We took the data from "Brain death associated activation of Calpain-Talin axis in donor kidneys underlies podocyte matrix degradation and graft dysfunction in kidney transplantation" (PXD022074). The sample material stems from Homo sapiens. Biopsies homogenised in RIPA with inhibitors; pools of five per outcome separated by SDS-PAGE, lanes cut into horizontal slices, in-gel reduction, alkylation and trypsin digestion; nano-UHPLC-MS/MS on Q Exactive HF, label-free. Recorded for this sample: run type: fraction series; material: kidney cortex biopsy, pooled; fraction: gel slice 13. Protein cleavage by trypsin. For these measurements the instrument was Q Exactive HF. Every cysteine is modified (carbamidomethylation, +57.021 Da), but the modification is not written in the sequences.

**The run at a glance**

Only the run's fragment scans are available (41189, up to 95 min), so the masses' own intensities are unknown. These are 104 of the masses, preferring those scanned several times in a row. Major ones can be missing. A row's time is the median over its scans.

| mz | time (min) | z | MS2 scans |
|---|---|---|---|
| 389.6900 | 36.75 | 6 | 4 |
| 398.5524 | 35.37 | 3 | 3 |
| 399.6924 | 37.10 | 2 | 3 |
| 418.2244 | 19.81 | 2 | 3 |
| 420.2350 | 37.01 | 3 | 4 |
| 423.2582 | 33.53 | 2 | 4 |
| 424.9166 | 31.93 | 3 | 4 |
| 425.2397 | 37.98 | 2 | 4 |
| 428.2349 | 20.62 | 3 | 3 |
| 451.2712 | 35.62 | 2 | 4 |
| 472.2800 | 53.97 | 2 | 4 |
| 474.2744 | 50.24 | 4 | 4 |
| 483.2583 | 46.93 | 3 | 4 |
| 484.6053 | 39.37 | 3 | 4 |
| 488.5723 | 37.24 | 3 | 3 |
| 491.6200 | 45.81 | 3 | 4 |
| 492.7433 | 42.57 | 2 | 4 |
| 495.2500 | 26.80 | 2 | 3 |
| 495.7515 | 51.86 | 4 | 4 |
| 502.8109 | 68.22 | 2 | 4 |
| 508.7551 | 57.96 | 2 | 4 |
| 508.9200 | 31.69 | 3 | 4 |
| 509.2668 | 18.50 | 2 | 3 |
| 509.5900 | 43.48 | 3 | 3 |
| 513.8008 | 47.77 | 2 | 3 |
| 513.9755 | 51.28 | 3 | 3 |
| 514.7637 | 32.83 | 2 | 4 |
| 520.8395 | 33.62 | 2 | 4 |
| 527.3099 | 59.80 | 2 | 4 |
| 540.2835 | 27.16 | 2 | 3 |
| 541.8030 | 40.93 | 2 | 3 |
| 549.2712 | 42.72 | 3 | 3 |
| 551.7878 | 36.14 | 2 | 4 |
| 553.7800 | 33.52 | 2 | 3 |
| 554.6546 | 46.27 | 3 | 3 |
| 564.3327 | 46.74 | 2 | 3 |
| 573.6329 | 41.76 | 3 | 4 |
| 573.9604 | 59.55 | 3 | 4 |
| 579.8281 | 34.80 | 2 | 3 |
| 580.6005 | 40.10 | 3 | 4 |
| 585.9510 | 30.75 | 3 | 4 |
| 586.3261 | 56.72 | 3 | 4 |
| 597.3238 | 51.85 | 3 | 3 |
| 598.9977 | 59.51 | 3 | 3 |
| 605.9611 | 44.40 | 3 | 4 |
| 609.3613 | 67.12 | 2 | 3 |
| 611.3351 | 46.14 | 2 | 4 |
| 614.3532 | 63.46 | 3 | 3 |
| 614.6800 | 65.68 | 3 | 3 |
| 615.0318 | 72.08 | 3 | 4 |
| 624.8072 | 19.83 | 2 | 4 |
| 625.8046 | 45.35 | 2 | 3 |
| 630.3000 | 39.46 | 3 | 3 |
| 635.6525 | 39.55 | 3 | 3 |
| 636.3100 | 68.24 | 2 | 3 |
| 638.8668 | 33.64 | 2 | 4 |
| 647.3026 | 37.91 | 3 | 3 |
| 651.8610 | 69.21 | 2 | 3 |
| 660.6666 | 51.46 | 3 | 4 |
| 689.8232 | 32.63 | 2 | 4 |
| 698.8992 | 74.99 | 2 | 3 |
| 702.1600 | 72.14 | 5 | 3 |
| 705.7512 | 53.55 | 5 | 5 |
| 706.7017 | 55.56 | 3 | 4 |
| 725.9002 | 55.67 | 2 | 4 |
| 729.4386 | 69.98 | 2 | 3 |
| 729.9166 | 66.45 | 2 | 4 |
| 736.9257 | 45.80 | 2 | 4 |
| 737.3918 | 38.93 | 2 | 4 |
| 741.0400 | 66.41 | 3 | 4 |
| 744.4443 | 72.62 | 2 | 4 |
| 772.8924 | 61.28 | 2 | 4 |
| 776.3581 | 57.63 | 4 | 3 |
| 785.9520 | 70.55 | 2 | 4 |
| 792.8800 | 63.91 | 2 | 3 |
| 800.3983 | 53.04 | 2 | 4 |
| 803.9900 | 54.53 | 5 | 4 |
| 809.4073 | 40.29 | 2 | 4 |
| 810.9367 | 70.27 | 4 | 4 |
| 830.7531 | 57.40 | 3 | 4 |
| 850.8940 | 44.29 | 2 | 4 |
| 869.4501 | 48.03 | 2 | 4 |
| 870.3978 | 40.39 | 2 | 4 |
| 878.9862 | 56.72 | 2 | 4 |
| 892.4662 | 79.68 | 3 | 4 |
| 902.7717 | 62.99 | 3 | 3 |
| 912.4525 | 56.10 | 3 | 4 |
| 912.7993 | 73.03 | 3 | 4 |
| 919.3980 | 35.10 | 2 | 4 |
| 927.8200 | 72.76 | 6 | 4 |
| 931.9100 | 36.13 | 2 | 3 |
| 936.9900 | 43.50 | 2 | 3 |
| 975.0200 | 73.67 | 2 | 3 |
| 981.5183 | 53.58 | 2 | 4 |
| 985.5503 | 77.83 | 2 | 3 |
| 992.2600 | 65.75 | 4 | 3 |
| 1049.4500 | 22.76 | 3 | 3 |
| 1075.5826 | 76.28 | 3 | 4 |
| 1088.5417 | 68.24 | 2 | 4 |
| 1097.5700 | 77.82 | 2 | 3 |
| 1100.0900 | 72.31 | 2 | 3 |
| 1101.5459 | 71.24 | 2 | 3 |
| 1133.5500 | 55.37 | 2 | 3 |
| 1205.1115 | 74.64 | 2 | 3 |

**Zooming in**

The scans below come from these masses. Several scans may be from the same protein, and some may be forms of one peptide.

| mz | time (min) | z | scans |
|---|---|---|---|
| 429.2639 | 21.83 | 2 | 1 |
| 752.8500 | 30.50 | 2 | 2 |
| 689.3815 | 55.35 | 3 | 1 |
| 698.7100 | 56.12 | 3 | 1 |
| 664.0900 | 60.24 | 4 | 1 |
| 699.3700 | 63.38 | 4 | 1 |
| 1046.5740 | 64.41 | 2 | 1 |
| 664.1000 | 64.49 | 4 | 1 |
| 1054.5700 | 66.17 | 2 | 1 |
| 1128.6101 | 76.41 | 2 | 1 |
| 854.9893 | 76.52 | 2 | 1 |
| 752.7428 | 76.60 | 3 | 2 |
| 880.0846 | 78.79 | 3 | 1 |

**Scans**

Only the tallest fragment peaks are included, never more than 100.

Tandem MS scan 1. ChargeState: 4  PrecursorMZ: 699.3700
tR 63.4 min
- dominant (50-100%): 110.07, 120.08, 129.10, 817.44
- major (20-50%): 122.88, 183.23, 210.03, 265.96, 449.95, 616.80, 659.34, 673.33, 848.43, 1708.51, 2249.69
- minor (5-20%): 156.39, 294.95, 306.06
Best hit: RMLTPAFHYDILKPYVGLMADSVR at M+1
ID confidence: tentative
From: Cytochrome P450 4A11 (CYP4A11, Q02928), if the peptide is right
Ions assigned: 120.08 is immonium F; 110.07 is immonium H; 817.44 is b7+; 616.80 is b10++; 848.43 is y8+; 673.33 is b11++

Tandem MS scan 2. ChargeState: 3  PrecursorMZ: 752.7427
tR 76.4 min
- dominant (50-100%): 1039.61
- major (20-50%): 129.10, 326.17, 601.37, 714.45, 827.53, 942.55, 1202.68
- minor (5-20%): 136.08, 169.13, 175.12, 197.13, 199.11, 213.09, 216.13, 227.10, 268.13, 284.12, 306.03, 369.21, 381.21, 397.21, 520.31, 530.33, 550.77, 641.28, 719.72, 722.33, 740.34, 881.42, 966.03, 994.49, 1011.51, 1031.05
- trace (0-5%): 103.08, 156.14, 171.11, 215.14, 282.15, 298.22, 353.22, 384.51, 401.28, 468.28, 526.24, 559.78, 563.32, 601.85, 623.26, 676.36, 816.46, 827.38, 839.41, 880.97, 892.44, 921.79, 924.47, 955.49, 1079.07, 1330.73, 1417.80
Best hit: VPEGLEDVSKYPDLIAELLR
ID confidence: confident
From: Dipeptidase 1 (DPEP1, P16444)
Ions assigned: 1039.61 is y9+; 601.37 is y5+; 827.53 is y7+; 1202.68 is y10+; 326.17 is b3+; 714.45 is y6+; 942.55 is y8+; 136.08 is immonium Y; 227.10 is int PE; 216.13 is int SK; 199.11 is int PE-CO; 740.34 is b7+; 641.28 is int PEGLED; 169.13 is a2+; 520.31 is y9++; 284.12 is int PEG; 213.09 is int PD; 197.13 is b2+; 719.72 is y19+++; 175.12 is y1+; 397.21 is int PEGL; 530.33 is y4+; 722.33 is b7-H2O+; 966.03 is y17++; 1079.07 is y19++; 171.11 is int GL; 401.28 is y3+; 601.85 is y10++; 1417.80 is y12+; 880.97 is y15++; 839.41 is b8+; 816.46 is y14++

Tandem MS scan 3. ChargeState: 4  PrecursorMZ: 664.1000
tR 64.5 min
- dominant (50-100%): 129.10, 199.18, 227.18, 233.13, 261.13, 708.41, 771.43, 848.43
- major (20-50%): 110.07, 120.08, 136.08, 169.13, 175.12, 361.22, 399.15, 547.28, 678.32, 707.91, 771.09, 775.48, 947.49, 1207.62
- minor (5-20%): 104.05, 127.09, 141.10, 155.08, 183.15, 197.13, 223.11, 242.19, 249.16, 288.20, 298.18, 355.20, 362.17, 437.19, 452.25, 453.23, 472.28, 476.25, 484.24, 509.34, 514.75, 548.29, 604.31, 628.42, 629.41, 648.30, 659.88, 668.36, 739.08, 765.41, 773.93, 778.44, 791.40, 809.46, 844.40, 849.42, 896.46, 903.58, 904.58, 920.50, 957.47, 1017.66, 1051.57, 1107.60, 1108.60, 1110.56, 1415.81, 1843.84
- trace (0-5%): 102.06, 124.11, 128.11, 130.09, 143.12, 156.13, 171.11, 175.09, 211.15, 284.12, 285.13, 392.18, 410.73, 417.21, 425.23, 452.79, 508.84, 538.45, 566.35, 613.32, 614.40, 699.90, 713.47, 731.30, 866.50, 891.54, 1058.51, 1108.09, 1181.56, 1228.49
Best hit: M(+15.99)LTPAFHYDILKPYVGLMADSVR
ID confidence: fairly confident
From: Cytochrome P450 4A11 (CYP4A11, Q02928)
Ions assigned: 233.13 is a2+; 848.43 is y8+; 261.13 is b2+; 1207.62 is y11+; 678.32 is y6+; 947.49 is y9+; 136.08 is immonium Y; 175.12 is y1+; 547.28 is y5+; 110.07 is immonium H; 120.08 is immonium F; 361.22 is y3+; 197.13 is b2-CH4SO+; 104.05 is immonium M; 476.25 is y4+; 362.17 is b3+; 791.40 is y7+; 920.50 is y16++; 298.18 is b3-CH4SO+; 1110.56 is y10+; 668.36 is y12++; 453.23 is int PAFH; 604.31 is y11++; 417.21 is int TPAF; 392.18 is int YDI

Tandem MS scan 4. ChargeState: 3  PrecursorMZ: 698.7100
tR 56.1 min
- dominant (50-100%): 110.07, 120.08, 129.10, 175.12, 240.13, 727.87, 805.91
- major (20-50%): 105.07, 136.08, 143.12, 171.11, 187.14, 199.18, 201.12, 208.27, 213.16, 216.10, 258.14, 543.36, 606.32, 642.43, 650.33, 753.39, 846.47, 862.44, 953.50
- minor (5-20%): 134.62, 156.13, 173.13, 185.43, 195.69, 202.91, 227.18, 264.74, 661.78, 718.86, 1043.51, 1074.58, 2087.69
Best hit: VASLIGVEGGHS(+27.99)IDSSLGVLR
ID confidence: doubtful
From: Dipeptidase 1 (DPEP1, P16444), if the peptide is right
Ions assigned: 805.91 is y16++; 110.07 is immonium H; 175.12 is y1+; 727.87 is y14++; 240.13 is b3-H2O+; 143.12 is a2+; 862.44 is y17++; 171.11 is b2+; 846.47 is y8+; 213.16 is int VL; 606.32 is y11++; 199.18 is int LI-CO; 201.12 is int SL; 953.50 is y19-H2O++; 258.14 is b3+; 718.86 is y14-H2O++; 173.13 is int SL-CO; 227.18 is int LI; 1074.58 is y10+

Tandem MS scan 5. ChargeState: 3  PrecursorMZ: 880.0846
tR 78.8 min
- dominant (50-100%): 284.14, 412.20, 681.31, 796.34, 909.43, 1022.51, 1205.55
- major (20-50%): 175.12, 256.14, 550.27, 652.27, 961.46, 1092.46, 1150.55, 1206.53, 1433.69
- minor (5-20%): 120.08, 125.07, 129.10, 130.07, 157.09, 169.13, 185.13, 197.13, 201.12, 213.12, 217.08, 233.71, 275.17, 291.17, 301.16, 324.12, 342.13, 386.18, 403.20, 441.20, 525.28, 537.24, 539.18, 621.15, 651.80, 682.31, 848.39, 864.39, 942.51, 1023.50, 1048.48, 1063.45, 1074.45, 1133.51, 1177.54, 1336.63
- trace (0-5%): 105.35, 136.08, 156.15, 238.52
Best hit: (+42.01)-DSPVIDGHNDLPWQLLDMFNNR
ID confidence: leaning
From: Dipeptidase 1 (DPEP1, P16444), if the peptide is right
Ions assigned: 1205.55 is b11+; 909.43 is y7+; 796.34 is y6+; 681.31 is y5+; 412.20 is int PWQ; 1022.51 is y8+; 284.14 is int PW; 1092.46 is b10+; 550.27 is y4+; 256.14 is int PW-CO; 1150.55 is y9+; 1433.69 is y11+; 175.12 is y1+; 169.13 is int PV-CO; 403.20 is y3+; 217.08 is a2+; 1177.54 is a11+; 324.12 is b3-H2O+; 197.13 is int PV; 441.20 is b4+; 342.13 is b3+; 1336.63 is y10+; 120.08 is immonium F; 386.18 is y3-NH3+; 525.28 is int LPWQ; 1074.45 is b10-H2O+; 651.80 is b12++

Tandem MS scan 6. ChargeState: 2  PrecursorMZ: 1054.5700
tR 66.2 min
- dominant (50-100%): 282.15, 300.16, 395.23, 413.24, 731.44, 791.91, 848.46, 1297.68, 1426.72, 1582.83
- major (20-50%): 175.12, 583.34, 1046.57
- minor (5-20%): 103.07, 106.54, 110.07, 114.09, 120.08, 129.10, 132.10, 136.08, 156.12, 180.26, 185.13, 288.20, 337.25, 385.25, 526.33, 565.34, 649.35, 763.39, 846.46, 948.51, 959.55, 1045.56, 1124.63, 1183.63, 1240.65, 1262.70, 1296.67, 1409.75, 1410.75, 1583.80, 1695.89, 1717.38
Best hit: (+42.01)-VASLIGVEGGHSIDSSLGVLR
ID confidence: fairly confident
From: Dipeptidase 1 (DPEP1, P16444)
Ions assigned: 395.23 is b4-H2O+; 1582.83 is y16+; 1297.68 is y13+; 300.16 is b3+; 731.44 is y7+; 282.15 is b3-H2O+; 1426.72 is y14+; 413.24 is b4+; 848.46 is y17++; 791.91 is y16++; 175.12 is y1+; 583.34 is b6+; 1046.57 is y10+; 526.33 is b5+; 846.46 is y8+; 1045.56 is precursor-H2O++; 1695.89 is y17+; 959.55 is y9+; 763.39 is y15++; 1183.63 is y11+; 1240.65 is y12+; 565.34 is b6-H2O+; 649.35 is y13++; 1262.70 is b13+; 288.20 is y2+; 110.07 is immonium H; 385.25 is a4+; 948.51 is y19++; 185.13 is a2+; 114.09 is a1+

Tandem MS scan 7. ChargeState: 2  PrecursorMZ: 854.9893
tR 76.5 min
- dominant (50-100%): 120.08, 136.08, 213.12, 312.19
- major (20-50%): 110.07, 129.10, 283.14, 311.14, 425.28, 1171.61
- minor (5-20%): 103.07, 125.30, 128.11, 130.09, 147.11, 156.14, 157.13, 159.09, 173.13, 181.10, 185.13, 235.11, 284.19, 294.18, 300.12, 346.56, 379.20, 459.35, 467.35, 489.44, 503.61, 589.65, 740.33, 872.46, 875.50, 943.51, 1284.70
Best hit: (+42.01)-LGVLIDLAHVSVATMK
ID confidence: fairly confident
From: Dipeptidase 1 (DPEP1, P16444)
Ions assigned: 312.19 is b3+; 213.12 is b2+; 129.10 is y1-H2O+; 110.07 is immonium H; 425.28 is b4+; 1171.61 is y11+; 943.51 is y9+; 872.46 is y8+; 1284.70 is y12+; 147.11 is y1+; 379.20 is y3+; 294.18 is b3-H2O+; 284.19 is a3+; 185.13 is a2+; 128.11 is a1+; 130.09 is y1-NH3+

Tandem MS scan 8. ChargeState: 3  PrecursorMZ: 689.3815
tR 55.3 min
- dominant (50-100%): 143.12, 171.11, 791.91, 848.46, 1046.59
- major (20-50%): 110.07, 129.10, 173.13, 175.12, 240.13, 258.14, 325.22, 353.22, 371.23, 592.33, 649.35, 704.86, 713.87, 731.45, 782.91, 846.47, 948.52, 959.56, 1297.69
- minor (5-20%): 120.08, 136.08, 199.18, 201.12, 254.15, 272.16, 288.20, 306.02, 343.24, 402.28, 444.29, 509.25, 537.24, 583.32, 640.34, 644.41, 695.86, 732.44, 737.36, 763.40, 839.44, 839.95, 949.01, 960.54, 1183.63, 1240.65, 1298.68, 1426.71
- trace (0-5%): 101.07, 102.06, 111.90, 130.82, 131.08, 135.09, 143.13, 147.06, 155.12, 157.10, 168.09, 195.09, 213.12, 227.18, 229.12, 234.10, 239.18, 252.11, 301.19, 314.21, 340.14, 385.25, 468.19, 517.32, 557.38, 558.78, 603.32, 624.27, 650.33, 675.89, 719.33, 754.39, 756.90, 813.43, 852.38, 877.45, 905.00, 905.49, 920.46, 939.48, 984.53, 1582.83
Against scan 6, the neutral mass is about 42.00 Da lighter. Shared peaks include that scan's y13+, y13++, y14+, y15++, y16+, y16++, y17++ and y19++. Shifted by that mass: scan 6's b3+ to 258.14, b4+ to 371.23.
Best hit: VASLIGVEGGHSIDSSLGVLR
ID confidence: confident
From: Dipeptidase 1 (DPEP1, P16444)
Ions assigned: 791.91 is y16++; 1046.59 is y10+; 143.12 is a2+; 171.11 is b2+; 848.46 is y17++; 240.13 is b3-H2O+; 258.14 is b3+; 846.47 is y8+; 731.45 is y7+; 353.22 is b4-H2O+; 129.10 is int GV-CO; 959.56 is y9+; 713.87 is y14++; 175.12 is y1+; 704.86 is y14-H2O++; 948.52 is y19++; 173.13 is int SL-CO; 782.91 is y16-H2O++; 1297.69 is y13+; 110.07 is immonium H; 371.23 is b4+; 649.35 is y13++; 592.33 is y11++; 201.12 is int SL; 254.15 is int ASL-H2O; 763.40 is y15++; 444.29 is y4+; 1426.71 is y14+; 343.24 is a4+; 288.20 is y2+; 839.95 is y17-NH3++; 199.18 is int LI-CO; 640.34 is y13-H2O++; 1240.65 is y12+; 272.16 is int ASL; 644.41 is y6+; 839.44 is y17-H2O++; 583.32 is y11-H2O++; 385.25 is int ASLI; 195.09 is int GH; 252.11 is int GGH; 157.10 is int GV; 102.06 is immonium E; 1582.83 is y16+; 905.00 is y18++; 754.39 is y15-H2O++; 557.38 is y5+; 229.12 is int VE; 314.21 is int SLI; 227.18 is int LI

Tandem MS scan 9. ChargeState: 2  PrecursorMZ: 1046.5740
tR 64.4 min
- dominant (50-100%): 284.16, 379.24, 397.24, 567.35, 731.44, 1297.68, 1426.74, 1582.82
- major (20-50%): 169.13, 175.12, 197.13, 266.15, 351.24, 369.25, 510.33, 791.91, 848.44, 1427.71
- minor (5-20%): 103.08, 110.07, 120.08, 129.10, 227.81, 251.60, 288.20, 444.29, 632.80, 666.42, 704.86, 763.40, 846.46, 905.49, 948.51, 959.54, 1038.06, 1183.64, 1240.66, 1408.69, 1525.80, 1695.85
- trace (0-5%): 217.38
Relative to scan 8, this peptide measures about 26.01 Da heavier. Recurring here: that scan's y12+, y13+, y14+, y15++, y16+, y16++, y17++ and y19++. Moved by the same mass: that scan's b2+ to 197.13, b3+ to 284.16, b4+ to 397.24.
Best hit: (+26.02)-VASLIGVEGGHSIDSSLGVLR
ID confidence: fairly confident
From: Dipeptidase 1 (DPEP1, P16444)
Ions assigned: 284.16 is b3+; 379.24 is b4-H2O+; 397.24 is b4+; 1582.82 is y16+; 731.44 is y7+; 567.35 is b6+; 1426.74 is y14+; 1297.68 is y13+; 369.25 is a4+; 197.13 is b2+; 266.15 is b3-H2O+; 791.91 is y16++; 510.33 is b5+; 848.44 is y17++; 175.12 is y1+; 169.13 is a2+; 1240.66 is y12+; 846.46 is y8+; 1183.64 is y11+; 1038.06 is precursor-NH3++; 1525.80 is y15+; 948.51 is y19++; 666.42 is b7+; 110.07 is immonium H; 959.54 is y9+; 444.29 is y4+; 704.86 is y14-H2O++; 763.40 is y15++; 288.20 is y2+

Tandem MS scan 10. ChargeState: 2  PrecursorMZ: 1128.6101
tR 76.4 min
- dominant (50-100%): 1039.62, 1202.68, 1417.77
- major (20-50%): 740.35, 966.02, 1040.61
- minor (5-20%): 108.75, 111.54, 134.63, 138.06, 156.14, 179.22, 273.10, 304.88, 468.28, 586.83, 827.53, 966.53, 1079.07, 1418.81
Same neutral mass as scan 2, in a different charge state and at about the same time. Shared peaks include scan 2's b7+, y7+, y9+, y10+, y12+, y17++ and y19++.
Best hit: VPEGLEDVSKYPDLIAELLR
ID confidence: fairly confident
From: Dipeptidase 1 (DPEP1, P16444)
Ions assigned: 1039.62 is y9+; 1202.68 is y10+; 1417.77 is y12+; 740.35 is b7+; 966.02 is y17++; 1079.07 is y19++; 827.53 is y7+

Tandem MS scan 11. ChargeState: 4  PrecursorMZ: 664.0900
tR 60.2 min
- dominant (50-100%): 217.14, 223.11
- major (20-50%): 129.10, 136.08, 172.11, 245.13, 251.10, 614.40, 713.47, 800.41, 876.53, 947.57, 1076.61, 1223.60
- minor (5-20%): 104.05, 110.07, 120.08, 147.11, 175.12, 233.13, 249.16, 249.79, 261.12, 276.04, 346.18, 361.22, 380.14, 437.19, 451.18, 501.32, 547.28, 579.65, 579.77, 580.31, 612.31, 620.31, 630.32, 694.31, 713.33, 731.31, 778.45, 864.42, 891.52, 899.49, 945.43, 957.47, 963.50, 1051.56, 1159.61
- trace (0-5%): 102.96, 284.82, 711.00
The same precursor as scan 3, but 4 min earlier. A modification may sit on another residue here, which would move the fragments between the two sites. Recurring here: scan 3's y1+, y3+ and y5+.
Best hit: MLTPAFHYDILKPYVGLM(+15.99)ADSVR
ID confidence: fairly confident
From: Cytochrome P450 4A11 (CYP4A11, Q02928)
Ions assigned: 217.14 is a2+; 136.08 is immonium Y; 1223.60 is y11+; 245.13 is b2+; 104.05 is immonium M; 864.42 is y8+; 1159.61 is y11-CH4SO+; 175.12 is y1+; 630.32 is y6-CH4SO+; 110.07 is immonium H; 731.31 is int PAFHYD; 346.18 is b3+; 580.31 is y11-CH4SO++; 547.28 is y5+; 963.50 is y9+; 612.31 is y11++; 120.08 is immonium F; 694.31 is y6+; 361.22 is y3+; 899.49 is y9-CH4SO+
Likely also present: SYEAYVLNIVR (2+), giving 380.14 is b3+; 451.18 is b4+; 501.32 is y4+; 614.40 is y5+; 713.47 is y6+

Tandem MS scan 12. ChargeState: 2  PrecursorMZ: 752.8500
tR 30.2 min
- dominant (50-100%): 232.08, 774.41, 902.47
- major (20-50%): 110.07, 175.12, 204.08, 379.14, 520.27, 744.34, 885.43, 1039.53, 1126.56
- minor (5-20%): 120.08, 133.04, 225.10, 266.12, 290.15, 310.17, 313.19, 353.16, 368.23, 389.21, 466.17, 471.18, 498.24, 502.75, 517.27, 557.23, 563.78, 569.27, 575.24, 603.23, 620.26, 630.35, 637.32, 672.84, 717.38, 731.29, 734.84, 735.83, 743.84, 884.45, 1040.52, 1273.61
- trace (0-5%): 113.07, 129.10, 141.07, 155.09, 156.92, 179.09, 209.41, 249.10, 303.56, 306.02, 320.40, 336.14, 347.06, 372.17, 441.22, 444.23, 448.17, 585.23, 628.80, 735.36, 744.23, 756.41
Best hit: CAFSHQGSIQVDR
ID confidence: confident
From: Cytochrome P450 4A11 (CYP4A11, Q02928)
Ions assigned: 774.41 is y7+; 902.47 is y8+; 232.08 is b2+; 175.12 is y1+; 744.34 is precursor-NH3++; 1126.56 is y10+; 1039.53 is y9+; 204.08 is a2+; 110.07 is immonium H; 379.14 is b3+; 520.27 is y9++; 885.43 is y8-NH3+; 563.78 is y10++; 743.84 is precursor-H2O++; 637.32 is y11++; 575.24 is a5+; 603.23 is b5+; 717.38 is y6+; 1273.61 is y11+; 225.10 is int SH; 290.15 is y2+; 672.84 is y12++; 133.04 is a1+; 517.27 is y4+; 731.29 is b6+; 630.35 is y5+; 389.21 is y3+; 120.08 is immonium F; 466.17 is b4+; 353.16 is int SHQ; 266.12 is int HQ; 884.45 is y8-H2O+; 448.17 is b4-H2O+; 628.80 is y11-NH3++; 585.23 is b5-H2O+; 372.17 is int FSH; 756.41 is y7-H2O+

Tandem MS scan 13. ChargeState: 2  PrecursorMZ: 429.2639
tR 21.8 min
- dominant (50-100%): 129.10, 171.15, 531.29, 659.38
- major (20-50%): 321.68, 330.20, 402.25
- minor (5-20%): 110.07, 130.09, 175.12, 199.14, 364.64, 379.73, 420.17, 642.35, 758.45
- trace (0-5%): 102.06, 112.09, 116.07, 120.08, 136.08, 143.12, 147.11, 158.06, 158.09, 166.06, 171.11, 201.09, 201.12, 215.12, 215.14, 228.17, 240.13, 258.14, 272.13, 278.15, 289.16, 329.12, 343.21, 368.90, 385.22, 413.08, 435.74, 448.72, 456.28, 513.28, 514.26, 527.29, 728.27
Best hit: VVKELNR
ID confidence: confident
From: Dipeptidase 1 (DPEP1, P16444)
Ions assigned: 659.38 is y5+; 171.15 is a2+; 531.29 is y4+; 330.20 is y5++; 402.25 is y3+; 321.68 is y5-NH3++; 175.12 is y1+; 758.45 is y6+; 379.73 is y6++; 199.14 is b2+; 642.35 is y5-NH3+; 289.16 is y2+; 513.28 is y4-H2O+; 272.13 is y2-NH3+; 228.17 is int VK; 102.06 is immonium E; 240.13 is int KE-H2O; 385.22 is y3-NH3+; 456.28 is b4+; 158.09 is y1-NH3+; 258.14 is int KE; 514.26 is y4-NH3+; 112.09 is immonium R-NH3

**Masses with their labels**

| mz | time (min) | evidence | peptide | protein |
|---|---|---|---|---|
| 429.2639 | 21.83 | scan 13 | VVKELNR | DPEP1 |
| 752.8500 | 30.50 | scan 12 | CAFSHQGSIQVDR | CYP4A11 |
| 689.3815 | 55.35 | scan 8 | VASLIGVEGGHSIDSSLGVLR | DPEP1 |
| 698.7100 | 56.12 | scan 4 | VASLIGVEGGHS(+27.99)IDSSLGVLR (only a guess) | DPEP1, if the peptide is right |
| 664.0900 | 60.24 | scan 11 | MLTPAFHYDILKPYVGLM(+15.99)ADSVR | CYP4A11 |
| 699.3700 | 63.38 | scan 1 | RMLTPAFHYDILKPYVGLMADSVR at M+1 (uncertain) | CYP4A11, if the peptide is right |
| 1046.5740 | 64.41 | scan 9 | (+26.02)-VASLIGVEGGHSIDSSLGVLR | DPEP1 |
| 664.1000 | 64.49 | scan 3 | M(+15.99)LTPAFHYDILKPYVGLMADSVR | CYP4A11 |
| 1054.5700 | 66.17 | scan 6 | (+42.01)-VASLIGVEGGHSIDSSLGVLR | DPEP1 |
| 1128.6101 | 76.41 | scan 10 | VPEGLEDVSKYPDLIAELLR | DPEP1 |
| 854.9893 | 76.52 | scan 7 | (+42.01)-LGVLIDLAHVSVATMK | DPEP1 |
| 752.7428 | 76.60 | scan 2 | VPEGLEDVSKYPDLIAELLR | DPEP1 |
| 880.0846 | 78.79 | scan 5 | (+42.01)-DSPVIDGHNDLPWQLLDMFNNR (uncertain) | DPEP1, if the peptide is right |

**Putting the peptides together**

- Scans 2, 6, 7, 8, 9, 10 and 13: 4 peptides of Dipeptidase 1 (DPEP1, P16444). These scans cover residues 134-154, 199-221 and 311-330 of its 411 residues. Scans 4 and 5 may belong here too.
- Scans 3, 11 and 12: 2 peptides of Cytochrome P450 4A11 (CYP4A11, Q02928). These scans cover residues 145-167 and 200-212 of its 519 residues. Scan 1 may belong here too.